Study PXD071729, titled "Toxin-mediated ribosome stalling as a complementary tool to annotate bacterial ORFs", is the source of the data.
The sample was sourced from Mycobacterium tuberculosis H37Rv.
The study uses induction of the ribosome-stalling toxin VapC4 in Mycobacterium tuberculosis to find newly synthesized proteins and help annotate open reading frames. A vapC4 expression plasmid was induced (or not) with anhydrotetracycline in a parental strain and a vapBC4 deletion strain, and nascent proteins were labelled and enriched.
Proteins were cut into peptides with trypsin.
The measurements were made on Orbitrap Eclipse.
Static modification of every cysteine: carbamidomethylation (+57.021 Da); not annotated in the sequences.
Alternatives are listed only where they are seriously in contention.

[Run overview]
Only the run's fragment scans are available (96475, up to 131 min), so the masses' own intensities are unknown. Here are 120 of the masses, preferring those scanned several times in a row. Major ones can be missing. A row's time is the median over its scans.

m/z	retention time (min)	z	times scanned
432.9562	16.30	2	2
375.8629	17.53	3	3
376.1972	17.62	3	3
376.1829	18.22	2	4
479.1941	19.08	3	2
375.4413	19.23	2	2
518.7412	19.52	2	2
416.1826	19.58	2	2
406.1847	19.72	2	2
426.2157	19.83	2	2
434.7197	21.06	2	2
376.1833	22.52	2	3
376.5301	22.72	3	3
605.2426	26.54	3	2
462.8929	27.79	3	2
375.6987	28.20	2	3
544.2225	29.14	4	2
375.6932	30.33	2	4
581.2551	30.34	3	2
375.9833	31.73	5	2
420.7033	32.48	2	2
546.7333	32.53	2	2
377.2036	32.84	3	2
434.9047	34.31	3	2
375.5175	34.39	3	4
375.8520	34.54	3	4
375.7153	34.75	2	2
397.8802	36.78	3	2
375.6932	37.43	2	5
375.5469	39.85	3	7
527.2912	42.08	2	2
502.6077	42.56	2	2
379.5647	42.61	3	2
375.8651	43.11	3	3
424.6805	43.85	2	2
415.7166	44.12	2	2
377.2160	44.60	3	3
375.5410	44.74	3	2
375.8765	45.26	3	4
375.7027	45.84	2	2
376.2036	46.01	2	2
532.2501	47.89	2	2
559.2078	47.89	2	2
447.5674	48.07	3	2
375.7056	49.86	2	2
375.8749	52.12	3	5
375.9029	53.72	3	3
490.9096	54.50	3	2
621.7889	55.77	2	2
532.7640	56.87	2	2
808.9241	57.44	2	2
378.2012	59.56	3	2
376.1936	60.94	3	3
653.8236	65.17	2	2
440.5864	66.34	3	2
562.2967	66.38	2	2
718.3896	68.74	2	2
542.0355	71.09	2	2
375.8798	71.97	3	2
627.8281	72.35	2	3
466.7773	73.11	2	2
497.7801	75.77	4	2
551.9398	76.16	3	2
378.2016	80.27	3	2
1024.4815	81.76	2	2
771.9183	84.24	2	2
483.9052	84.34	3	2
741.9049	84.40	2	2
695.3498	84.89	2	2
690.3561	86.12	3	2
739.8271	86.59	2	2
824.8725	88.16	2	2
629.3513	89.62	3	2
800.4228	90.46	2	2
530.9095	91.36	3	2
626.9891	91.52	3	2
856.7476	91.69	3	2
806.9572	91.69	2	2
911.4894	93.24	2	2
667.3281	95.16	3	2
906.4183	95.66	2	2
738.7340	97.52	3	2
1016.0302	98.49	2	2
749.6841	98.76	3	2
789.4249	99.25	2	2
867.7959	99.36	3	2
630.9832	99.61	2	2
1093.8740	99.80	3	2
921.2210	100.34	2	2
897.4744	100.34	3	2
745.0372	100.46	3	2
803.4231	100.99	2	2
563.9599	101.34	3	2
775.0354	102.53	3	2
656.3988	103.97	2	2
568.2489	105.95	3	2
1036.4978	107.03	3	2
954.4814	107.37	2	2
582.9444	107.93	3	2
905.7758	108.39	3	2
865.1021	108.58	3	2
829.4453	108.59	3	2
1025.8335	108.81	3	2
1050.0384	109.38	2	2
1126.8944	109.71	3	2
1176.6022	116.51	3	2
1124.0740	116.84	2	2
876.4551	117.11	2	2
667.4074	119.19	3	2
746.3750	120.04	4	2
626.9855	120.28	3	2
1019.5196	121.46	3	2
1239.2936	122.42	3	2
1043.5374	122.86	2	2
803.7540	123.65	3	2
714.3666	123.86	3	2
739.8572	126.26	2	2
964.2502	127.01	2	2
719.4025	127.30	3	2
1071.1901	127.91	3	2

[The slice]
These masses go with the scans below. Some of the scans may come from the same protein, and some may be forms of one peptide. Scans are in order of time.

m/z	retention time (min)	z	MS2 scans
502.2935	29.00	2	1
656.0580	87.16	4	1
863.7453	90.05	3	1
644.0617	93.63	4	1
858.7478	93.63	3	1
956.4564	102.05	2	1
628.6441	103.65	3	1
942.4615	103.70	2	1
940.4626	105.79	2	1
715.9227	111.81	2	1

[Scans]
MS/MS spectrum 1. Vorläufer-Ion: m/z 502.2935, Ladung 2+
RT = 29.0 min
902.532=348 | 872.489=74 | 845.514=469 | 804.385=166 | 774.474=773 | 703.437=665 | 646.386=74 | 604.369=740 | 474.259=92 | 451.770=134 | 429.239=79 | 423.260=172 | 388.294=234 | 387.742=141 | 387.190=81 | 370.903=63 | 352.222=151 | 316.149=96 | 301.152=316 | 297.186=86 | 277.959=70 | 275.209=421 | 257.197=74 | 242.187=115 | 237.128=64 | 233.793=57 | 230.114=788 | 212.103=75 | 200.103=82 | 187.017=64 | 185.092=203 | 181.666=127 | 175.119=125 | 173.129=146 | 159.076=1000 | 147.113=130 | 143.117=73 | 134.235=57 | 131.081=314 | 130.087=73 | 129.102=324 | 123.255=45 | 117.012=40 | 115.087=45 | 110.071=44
Proposed sequence: TGAAVTDIKK [very strong]
From: Malate dehydrogenase (mdh, P9WK13)
Annotated peaks: y1 147.11, y2 275.21, y3 388.29, y5 604.37, y6 703.44, y6++ 352.22, y7 774.47, y7++ 387.74, y8 845.51, y8++ 423.26, y9 902.53, y9++ 451.77, b2 159.08, b3 230.11, b4 301.15, b9++ 429.24, y1-H2O 129.10, y1-NH3 130.09, y2-H2O 257.20, b3-H2O 212.10, a2 131.08, int GAA 200.10, int IK 242.19, int VTD 316.15, int AVTD 387.19

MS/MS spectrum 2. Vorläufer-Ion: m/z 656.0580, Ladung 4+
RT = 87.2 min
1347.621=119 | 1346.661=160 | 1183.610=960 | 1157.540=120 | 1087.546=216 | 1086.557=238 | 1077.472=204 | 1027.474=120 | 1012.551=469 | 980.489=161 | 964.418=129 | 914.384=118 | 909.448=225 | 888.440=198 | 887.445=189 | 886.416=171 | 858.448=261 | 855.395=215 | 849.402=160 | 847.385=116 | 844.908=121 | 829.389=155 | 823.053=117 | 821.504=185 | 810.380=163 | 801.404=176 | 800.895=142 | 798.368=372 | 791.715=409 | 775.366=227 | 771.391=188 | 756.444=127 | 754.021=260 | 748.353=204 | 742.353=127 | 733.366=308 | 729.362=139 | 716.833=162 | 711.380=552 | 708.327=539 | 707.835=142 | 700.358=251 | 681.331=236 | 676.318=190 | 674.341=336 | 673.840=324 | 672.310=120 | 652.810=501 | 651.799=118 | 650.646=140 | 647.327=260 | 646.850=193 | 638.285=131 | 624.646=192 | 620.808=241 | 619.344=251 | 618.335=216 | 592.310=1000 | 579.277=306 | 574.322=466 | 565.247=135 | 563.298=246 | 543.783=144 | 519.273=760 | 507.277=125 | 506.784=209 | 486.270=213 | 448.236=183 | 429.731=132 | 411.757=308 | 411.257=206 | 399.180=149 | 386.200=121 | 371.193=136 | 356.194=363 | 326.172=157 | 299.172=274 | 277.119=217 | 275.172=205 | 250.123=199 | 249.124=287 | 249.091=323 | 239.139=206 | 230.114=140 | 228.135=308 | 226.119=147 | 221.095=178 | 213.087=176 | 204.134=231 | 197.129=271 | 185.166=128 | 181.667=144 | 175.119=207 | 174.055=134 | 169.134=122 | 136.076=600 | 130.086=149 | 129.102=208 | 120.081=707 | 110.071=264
Proposed sequence: M[Oxidation]TIW[Dioxidation]GNHSATQYPDLFHAEVAGK [moderate]
From: Malate dehydrogenase (mdh, P9WK13), if the peptide is right
Annotated peaks: y2 204.13, y3 275.17, y6 574.32, y7 711.38, y7++ 356.19, y8 858.45, y8++ 429.73, y9++ 486.27, y10 1086.56, y10++ 543.78, y11 1183.61, y11++ 592.31, y12 1346.66, y12++ 673.84, y19+++ 681.33, y20+++ 754.02, y21+++ 791.72, b2 249.09, y1-H2O 129.10, y1-NH3 130.09, y13-NH3++ 729.36, b10-H2O++ 565.25, a2 221.10, p-NH3++++ 651.80, int VAG 228.14, int PDL 326.17, int AEVA 371.19, H immonium 110.07, F immonium 120.08, Y immonium 136.08, y12++ M+1 674.34

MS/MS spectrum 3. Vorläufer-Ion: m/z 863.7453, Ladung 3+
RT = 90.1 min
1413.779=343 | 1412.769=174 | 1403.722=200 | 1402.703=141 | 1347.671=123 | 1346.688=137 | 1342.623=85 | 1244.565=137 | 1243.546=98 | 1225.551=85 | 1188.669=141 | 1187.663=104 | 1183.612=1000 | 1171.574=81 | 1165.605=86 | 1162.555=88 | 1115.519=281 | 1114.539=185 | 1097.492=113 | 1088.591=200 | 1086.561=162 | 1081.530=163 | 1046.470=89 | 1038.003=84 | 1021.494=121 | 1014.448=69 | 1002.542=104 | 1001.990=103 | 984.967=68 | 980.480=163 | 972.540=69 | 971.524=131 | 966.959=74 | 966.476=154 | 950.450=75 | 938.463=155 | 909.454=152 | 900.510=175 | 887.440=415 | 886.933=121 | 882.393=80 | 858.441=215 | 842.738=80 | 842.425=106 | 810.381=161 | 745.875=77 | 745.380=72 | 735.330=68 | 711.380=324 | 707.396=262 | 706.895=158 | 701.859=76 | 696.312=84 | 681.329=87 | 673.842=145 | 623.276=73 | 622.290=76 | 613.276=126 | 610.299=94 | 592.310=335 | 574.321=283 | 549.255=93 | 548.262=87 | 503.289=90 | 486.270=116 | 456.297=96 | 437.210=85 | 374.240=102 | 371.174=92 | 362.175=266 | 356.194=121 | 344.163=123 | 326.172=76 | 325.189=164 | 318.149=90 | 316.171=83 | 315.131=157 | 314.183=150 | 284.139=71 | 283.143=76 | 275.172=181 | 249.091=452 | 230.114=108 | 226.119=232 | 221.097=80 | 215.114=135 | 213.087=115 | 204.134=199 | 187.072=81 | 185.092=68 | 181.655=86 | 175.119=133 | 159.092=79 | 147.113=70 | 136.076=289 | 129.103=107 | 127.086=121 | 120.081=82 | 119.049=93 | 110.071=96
Proposed sequence: M[Oxidation]TIWGNHSATQYPDLFHAEVAGK [very strong]
From: Malate dehydrogenase (mdh, P9WK13)
Annotated peaks: y1 147.11, y2 204.13, y3 275.17, y4 374.24, y6 574.32, y7 711.38, y7++ 356.19, y8 858.44, y9 971.52, y9++ 486.27, y10 1086.56, y11 1183.61, y11++ 592.31, y12 1346.69, y12++ 673.84, y19++ 1021.49, y20++ 1114.54, b2 249.09, b3 362.18, b9 1014.45, b11 1243.55, y1-H2O 129.10, y11-H2O 1165.61, y21-NH3++ 1162.56, b2-CH4SO 185.09, b3-H2O 344.16, b9-CH4SO 950.45, b10-H2O 1097.49, b11-H2O 1225.55, b11-H2O++ 613.28, b12-CH4SO 1342.62, a2 221.10, int PD 213.09, int TQ 230.11, int PDL 326.17, int PDLFH 610.30, H immonium 110.07, F immonium 120.08, Y immonium 136.08, W immonium 159.09

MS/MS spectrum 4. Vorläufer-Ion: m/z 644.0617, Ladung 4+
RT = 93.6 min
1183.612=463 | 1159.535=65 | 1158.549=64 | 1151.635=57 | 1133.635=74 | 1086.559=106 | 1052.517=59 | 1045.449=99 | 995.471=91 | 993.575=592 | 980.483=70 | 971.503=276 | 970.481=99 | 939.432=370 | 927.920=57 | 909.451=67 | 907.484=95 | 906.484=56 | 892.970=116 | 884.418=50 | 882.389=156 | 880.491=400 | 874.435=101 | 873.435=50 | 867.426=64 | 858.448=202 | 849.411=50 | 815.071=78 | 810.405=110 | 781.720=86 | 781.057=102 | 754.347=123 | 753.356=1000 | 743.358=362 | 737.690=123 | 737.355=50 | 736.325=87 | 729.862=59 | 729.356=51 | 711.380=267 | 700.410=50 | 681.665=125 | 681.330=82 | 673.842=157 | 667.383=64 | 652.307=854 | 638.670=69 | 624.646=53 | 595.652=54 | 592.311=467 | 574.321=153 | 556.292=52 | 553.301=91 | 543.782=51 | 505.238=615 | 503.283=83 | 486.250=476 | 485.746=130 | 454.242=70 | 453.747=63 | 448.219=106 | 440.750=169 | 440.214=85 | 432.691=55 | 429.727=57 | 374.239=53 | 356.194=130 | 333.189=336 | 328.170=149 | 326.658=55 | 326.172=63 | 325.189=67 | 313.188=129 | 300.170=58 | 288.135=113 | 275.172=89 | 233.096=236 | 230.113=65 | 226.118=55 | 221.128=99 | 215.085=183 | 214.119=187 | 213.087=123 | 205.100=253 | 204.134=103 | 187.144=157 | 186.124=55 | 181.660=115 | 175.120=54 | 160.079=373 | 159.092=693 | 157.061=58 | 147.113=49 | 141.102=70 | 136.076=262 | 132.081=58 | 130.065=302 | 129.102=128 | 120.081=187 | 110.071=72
Against scan 3, this peptide measures about 16.00 Da lighter. The peaks in common include that scan's y6, y7, y7++, y8, y10, y11, y11++ and y12++. Moved by the same mass: that scan's b2 to 233.10.
Proposed sequence: MTIWGNHSATQYPDLFHAEVAGK [very strong]
From: Malate dehydrogenase (mdh, P9WK13)
Annotated peaks: y1 147.11, y2 204.13, y3 275.17, y4 374.24, y5 503.28, y6 574.32, y7 711.38, y7++ 356.19, y8 858.45, y8++ 429.73, y10 1086.56, y10++ 543.78, y11 1183.61, y11++ 592.31, y12++ 673.84, y16++ 867.43, y19+++ 681.33, y20+++ 743.36, y21+++ 781.06, b2 233.10, y1-H2O 129.10, y2-H2O 186.12, y13-NH3++ 729.36, b2-H2O 215.09, b3-H2O 328.17, a2 205.10, int PDL 326.17, H immonium 110.07, F immonium 120.08, Y immonium 136.08, W immonium 159.09, y19+++ M+1 681.67, y13-NH3++ M+1 729.86
Apparently also in the isolation window: VNVKPQVDLWTFGDTGR, 3+, precursor 644.67. Ions: y1 175.12, b2 214.12, b3 313.19, y3 333.19, y4 448.22, y5 505.24, y6 652.31, y7 753.36, b8 880.49, y8 939.43, b9 993.58, y9 1052.52

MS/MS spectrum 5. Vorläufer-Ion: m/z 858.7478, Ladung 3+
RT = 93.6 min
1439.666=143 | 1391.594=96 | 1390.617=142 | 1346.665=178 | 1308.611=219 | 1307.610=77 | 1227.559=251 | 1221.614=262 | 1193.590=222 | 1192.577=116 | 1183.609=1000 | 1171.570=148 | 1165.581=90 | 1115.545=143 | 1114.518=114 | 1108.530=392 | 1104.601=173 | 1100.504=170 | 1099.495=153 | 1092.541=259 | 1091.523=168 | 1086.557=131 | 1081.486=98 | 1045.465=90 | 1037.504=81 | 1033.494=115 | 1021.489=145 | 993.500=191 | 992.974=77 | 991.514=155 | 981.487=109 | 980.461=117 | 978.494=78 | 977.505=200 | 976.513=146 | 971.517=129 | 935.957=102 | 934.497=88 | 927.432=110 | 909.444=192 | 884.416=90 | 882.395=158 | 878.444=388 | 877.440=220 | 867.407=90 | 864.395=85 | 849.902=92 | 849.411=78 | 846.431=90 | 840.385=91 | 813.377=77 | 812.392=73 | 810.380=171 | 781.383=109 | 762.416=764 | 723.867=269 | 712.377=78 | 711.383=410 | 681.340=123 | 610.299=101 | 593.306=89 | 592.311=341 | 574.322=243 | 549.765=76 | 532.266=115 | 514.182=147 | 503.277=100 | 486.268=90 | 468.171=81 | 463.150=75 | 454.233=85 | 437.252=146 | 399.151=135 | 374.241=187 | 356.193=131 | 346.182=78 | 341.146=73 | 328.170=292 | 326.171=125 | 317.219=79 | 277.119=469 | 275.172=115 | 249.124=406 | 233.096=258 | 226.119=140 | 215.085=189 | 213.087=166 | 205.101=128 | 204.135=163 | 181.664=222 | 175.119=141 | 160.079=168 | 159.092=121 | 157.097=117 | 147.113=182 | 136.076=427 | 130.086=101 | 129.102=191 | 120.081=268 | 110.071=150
Proposed sequence: MTIWGNHSATQYPDLFHAEVAGK at M+1 [very strong]
From: Malate dehydrogenase (mdh, P9WK13)
Annotated peaks: y1 147.11, y2 204.14, y3 275.17, y4 374.24, y5 503.28, y6 574.32, y7 711.38, y7++ 356.19, y9 971.52, y9++ 486.27, y10 1086.56, y11 1183.61, y11++ 592.31, y12 1346.67, y17++ 935.96, y18++ 992.97, y19++ 1021.49, y20++ 1114.52, y22++ 1221.61, b2 233.10, b3 346.18, b4 532.27, b7 840.39, b8 927.43, b10 1099.50, b11 1227.56, b12 1390.62, b19++ 1100.50, y1-H2O 129.10, y1-NH3 130.09, y11-H2O 1165.58, b2-H2O 215.09, b3-H2O 328.17, b10-H2O 1081.49, a2 205.10, a7 812.39, int PD 213.09, int PDL 326.17, int PDLFH 610.30, int PDLFHA 681.34, H immonium 110.07, F immonium 120.08, Y immonium 136.08, W immonium 159.09

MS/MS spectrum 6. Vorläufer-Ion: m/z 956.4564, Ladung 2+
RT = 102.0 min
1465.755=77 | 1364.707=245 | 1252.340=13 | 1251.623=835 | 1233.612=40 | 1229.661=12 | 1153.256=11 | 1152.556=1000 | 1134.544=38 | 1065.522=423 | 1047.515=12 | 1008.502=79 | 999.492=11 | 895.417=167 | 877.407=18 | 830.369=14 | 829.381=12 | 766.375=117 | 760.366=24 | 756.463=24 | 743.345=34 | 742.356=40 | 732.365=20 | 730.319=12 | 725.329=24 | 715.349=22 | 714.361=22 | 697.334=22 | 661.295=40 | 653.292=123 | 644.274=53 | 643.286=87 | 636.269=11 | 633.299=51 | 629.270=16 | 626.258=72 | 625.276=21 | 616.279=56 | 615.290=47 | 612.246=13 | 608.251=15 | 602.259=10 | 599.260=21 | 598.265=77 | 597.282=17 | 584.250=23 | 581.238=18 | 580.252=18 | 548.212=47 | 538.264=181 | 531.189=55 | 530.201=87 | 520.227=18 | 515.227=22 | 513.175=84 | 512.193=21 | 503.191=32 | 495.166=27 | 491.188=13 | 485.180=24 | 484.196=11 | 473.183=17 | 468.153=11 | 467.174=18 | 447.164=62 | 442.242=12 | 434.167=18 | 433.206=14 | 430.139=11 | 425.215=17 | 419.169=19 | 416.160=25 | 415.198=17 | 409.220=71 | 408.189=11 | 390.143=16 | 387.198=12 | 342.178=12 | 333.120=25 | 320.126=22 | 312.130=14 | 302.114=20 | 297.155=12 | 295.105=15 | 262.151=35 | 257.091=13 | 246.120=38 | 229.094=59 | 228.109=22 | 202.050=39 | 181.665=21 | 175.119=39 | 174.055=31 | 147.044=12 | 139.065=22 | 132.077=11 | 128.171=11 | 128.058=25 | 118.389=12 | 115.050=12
Proposed sequence: GGNW[Dioxidation]TIVSGLEIDEFSR [strong]
From: Malate dehydrogenase (mdh, P9WK13)
Annotated peaks: y1 175.12, y2 262.15, y3 409.22, y4 538.26, y5 653.29, y6 766.38, y7 895.42, y8 1008.50, y9 1065.52, y10 1152.56, y11 1251.62, y12 1364.71, y13 1465.76, b2 115.05, b3 229.09, b4 447.16, b5 548.21, b6 661.30, b7 760.37, y5-NH3 636.27, y7-H2O 877.41, y9-H2O 1047.52, y10-H2O 1134.54, y11-H2O 1233.61, b4-NH3 430.14, b5-H2O 530.20, b5-NH3 531.19, b6-H2O 643.29, b6-NH3 644.27, b7-H2O 742.36, b8-H2O 829.38, b8-NH3 830.37, b10-H2O 999.49, a4 419.17, a6 633.30, a7 732.37, int W[Dioxidation]T-H2O 302.11, int W[Dioxidation]T 320.13, int NW[Dioxidation] 333.12, int GNW[Dioxidation] 390.14, int W[Dioxidation]TI-H2O 415.20, int NW[Dioxidation]T-H2O 416.16, int W[Dioxidation]TI 433.21, int NW[Dioxidation]T 434.17, int GNW[Dioxidation]T 491.19

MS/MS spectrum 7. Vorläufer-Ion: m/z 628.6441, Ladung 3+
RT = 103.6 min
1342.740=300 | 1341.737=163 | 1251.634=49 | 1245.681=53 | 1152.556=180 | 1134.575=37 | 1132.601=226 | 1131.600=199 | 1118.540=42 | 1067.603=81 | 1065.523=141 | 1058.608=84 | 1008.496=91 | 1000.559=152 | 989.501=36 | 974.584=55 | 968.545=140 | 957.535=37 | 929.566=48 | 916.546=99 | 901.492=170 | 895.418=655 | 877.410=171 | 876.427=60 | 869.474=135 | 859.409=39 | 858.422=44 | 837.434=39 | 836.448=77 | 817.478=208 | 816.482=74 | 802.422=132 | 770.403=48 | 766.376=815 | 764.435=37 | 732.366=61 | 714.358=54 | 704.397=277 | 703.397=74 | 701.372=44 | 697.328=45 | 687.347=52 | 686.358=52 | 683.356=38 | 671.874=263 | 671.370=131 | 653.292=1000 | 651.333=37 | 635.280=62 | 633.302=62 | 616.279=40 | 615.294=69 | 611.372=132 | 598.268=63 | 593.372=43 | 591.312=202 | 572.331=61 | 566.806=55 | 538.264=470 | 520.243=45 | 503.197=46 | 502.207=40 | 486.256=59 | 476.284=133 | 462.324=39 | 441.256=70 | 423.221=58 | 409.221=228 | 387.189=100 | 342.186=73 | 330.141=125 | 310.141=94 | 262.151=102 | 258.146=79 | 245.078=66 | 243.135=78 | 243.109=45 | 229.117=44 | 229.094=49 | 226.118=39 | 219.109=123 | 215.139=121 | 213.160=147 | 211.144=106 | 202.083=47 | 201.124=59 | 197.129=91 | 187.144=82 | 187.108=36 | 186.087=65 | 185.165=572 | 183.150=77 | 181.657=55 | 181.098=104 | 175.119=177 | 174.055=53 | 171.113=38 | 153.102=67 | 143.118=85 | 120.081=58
Compared with scan 6, the neutral mass is about 27.99 Da lighter. Recurring here: scan 6's y4, y5, y6, y7, y8, y9, y10 and y11. Moved by the same mass: scan 6's b6 to 633.30, b7 to 732.37.
Proposed sequence: GGNW[Trp->Kynurenin]TIVSGLEIDEFSR [strong]
From: Malate dehydrogenase (mdh, P9WK13)
Annotated peaks: y1 175.12, y2 262.15, y3 409.22, y4 538.26, y5 653.29, y6 766.38, y7 895.42, y8 1008.50, y9 1065.52, y10 1152.56, y11 1251.63, b3 229.09, b6 633.30, b7 732.37, b9 876.43, b10 989.50, b11 1118.54, y5-H2O 635.28, y7-H2O 877.41, b5-H2O 502.21, b6-H2O 615.29, b6-NH3 616.28, b7-H2O 714.36, b9-H2O 858.42, int GL-CO 143.12, int GL 171.11, int IV-CO 185.17, int VS 187.11, int TI-CO 187.14, int TI-H2O 197.13, int ID-CO 201.12, int IV 213.16, int TI 215.14, int ID 229.12, int LE 243.14, int DE 245.08, int SGL 258.15, int SGLE 387.19, F immonium 120.08

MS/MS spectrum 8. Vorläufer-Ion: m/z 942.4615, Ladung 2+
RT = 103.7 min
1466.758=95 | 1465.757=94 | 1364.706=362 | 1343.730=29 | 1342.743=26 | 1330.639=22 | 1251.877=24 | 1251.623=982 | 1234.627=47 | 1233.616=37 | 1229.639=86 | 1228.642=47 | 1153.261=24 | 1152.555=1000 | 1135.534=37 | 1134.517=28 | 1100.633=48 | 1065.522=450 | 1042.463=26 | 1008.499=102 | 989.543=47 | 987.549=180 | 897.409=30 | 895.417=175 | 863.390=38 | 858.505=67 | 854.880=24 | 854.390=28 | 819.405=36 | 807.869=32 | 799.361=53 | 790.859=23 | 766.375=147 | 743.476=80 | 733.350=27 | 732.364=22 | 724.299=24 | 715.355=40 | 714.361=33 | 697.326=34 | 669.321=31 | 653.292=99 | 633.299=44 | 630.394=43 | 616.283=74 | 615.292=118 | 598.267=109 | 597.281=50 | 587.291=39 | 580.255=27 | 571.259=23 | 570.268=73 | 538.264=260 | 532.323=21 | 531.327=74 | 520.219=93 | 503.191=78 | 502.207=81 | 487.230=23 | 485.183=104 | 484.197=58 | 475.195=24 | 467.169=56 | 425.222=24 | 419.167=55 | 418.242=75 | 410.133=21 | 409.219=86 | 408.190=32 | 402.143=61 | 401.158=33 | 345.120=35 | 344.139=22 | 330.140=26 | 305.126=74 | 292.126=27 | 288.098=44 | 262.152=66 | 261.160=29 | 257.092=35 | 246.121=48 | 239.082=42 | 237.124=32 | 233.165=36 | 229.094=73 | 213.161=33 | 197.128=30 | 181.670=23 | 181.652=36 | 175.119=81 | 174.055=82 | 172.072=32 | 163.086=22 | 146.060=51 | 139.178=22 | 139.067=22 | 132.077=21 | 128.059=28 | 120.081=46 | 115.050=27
The same neutral mass as scan 7, in a different charge state and at about the same time. Recurring here: scan 7's y4, y5, y6, y7, y8, y9, y10 and y11.
Proposed sequence: GGNW[Trp->Kynurenin]TIVSGLEIDEFSR [strong]
From: Malate dehydrogenase (mdh, P9WK13)
Annotated peaks: y1 175.12, y2 262.15, y3 409.22, y4 538.26, y5 653.29, y6 766.38, y7 895.42, y8 1008.50, y9 1065.52, y10 1152.56, y11 1251.62, y12 1364.71, y13 1465.76, b2 115.05, b3 229.09, b4 419.17, b5 520.22, b6 633.30, b7 732.36, b8 819.41, y10-NH3 1135.53, y11-H2O 1233.62, b4-H2O 401.16, b4-NH3 402.14, b5-H2O 502.21, b5-NH3 503.19, b6-H2O 615.29, b7-H2O 714.36, int GN 172.07, int IV 213.16, int NW[Trp->Kynurenin] 305.13, F immonium 120.08, y11-H2O M+1 1234.63, y13 M+1 1466.76

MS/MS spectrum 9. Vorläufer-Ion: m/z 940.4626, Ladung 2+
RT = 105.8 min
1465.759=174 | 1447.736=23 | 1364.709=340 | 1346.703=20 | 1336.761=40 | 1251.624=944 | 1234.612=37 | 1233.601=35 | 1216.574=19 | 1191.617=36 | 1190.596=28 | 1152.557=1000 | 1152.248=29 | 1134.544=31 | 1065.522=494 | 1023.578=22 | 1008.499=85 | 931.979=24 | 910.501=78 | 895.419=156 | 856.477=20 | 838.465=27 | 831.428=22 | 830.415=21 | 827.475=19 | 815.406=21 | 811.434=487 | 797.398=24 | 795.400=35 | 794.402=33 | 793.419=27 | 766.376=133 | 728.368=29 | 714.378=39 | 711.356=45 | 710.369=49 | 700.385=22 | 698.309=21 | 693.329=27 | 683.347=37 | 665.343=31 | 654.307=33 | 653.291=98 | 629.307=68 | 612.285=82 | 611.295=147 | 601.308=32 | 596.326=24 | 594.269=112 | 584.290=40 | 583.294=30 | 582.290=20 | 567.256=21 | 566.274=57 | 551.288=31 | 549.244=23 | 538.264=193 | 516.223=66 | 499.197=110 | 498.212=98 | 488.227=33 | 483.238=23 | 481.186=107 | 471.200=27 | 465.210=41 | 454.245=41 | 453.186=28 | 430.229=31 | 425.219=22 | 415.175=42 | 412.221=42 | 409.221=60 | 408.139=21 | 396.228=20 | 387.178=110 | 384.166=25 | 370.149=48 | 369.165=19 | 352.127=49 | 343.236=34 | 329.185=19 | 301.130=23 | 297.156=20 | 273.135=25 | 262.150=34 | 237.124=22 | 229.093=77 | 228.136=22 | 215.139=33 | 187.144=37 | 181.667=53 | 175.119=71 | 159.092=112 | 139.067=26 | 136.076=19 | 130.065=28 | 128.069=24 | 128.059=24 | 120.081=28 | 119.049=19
Against scan 8, the neutral mass is about 4.00 Da lighter. Recurring here: that scan's y6, y7, y8, y9, y10, y11, y12 and y13. Moved by the same mass: scan 8's b4 to 415.18, b5 to 516.22, b6 to 629.31, b7 to 728.37, b8 to 815.41.
Proposed sequence: GGNWTIVSGLEIDEFSR [very strong]
From: Malate dehydrogenase (mdh, P9WK13)
Annotated peaks: y1 175.12, y2 262.15, y3 409.22, y4 538.26, y5 653.29, y6 766.38, y7 895.42, y8 1008.50, y9 1065.52, y10 1152.56, y11 1251.62, y12 1364.71, y13 1465.76, b3 229.09, b4 415.18, b5 516.22, b6 629.31, b7 728.37, b8 815.41, y10-H2O 1134.54, y12-H2O 1346.70, y13-H2O 1447.74, b5-H2O 498.21, b5-NH3 499.20, b6-H2O 611.30, b6-NH3 612.29, b7-H2O 710.37, b7-NH3 711.36, b8-H2O 797.40, a4 387.18, a5 488.23, a6 601.31, a7 700.39, int NW-CO 273.14, int NW 301.13, F immonium 120.08, W immonium 159.09
Apparently also in the isolation window: TLNTIALELVPPNLEGGK, 2+, precursor 940.03. Ions: b2 215.14, b3 329.19, b4 430.23, y7 714.38, y8 811.43, b8 856.48, y9 910.50

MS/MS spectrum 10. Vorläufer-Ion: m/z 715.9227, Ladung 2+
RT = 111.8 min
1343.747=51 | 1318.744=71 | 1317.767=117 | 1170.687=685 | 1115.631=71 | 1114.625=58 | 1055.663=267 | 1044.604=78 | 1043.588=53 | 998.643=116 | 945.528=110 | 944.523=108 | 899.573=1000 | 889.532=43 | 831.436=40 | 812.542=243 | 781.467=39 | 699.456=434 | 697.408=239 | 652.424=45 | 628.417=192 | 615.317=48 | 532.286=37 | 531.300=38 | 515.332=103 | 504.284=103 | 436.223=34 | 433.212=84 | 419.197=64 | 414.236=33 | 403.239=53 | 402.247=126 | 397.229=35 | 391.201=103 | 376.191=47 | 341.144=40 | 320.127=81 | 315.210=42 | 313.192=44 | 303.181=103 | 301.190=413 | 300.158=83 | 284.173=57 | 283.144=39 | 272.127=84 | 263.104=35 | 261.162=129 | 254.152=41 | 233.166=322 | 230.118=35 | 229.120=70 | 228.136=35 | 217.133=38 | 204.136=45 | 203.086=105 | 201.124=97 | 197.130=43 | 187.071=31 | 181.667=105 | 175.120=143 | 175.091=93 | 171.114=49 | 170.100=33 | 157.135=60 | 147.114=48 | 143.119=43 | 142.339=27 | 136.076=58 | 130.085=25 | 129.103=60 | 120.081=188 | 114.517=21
Proposed sequence: IFDGVSLALLVGAR [very strong]
From: Malate dehydrogenase (mdh, P9WK13)
Annotated peaks: y1 175.12, y3 303.18, y4 402.25, y5 515.33, y6 628.42, y7 699.46, y8 812.54, y9 899.57, y10 998.64, y11 1055.66, y12 1170.69, y13 1317.77, b2 261.16, b3 376.19, b4 433.21, b5 532.29, a2 233.17, a5 504.28, int SL 201.12, int VGA 228.14, int FD 263.10, int DGV 272.13, int FDG 320.13, int FDGV 419.20, F immonium 120.08

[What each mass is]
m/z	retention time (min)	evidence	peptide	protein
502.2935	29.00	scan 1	TGAAVTDIKK	mdh
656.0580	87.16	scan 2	M[Oxidation]TIW[Dioxidation]GNHSATQYPDLFHAEVAGK (uncertain)	mdh, if the peptide is right
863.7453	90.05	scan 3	M[Oxidation]TIWGNHSATQYPDLFHAEVAGK	mdh
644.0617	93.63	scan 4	MTIWGNHSATQYPDLFHAEVAGK	mdh
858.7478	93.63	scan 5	MTIWGNHSATQYPDLFHAEVAGK at M+1	mdh
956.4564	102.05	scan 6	GGNW[Dioxidation]TIVSGLEIDEFSR	mdh
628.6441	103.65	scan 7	GGNW[Trp->Kynurenin]TIVSGLEIDEFSR	mdh
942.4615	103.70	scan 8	GGNW[Trp->Kynurenin]TIVSGLEIDEFSR	mdh
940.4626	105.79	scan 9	GGNWTIVSGLEIDEFSR	mdh
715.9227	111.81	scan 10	IFDGVSLALLVGAR	mdh

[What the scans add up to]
- Scans 1, 3, 4, 5, 6, 7, 8, 9 and 10: 4 peptides of Malate dehydrogenase (mdh, P9WK13). These scans cover residues 78-91, 172-204 and 290-306 of its 329 residues. Scan 2 may belong here too.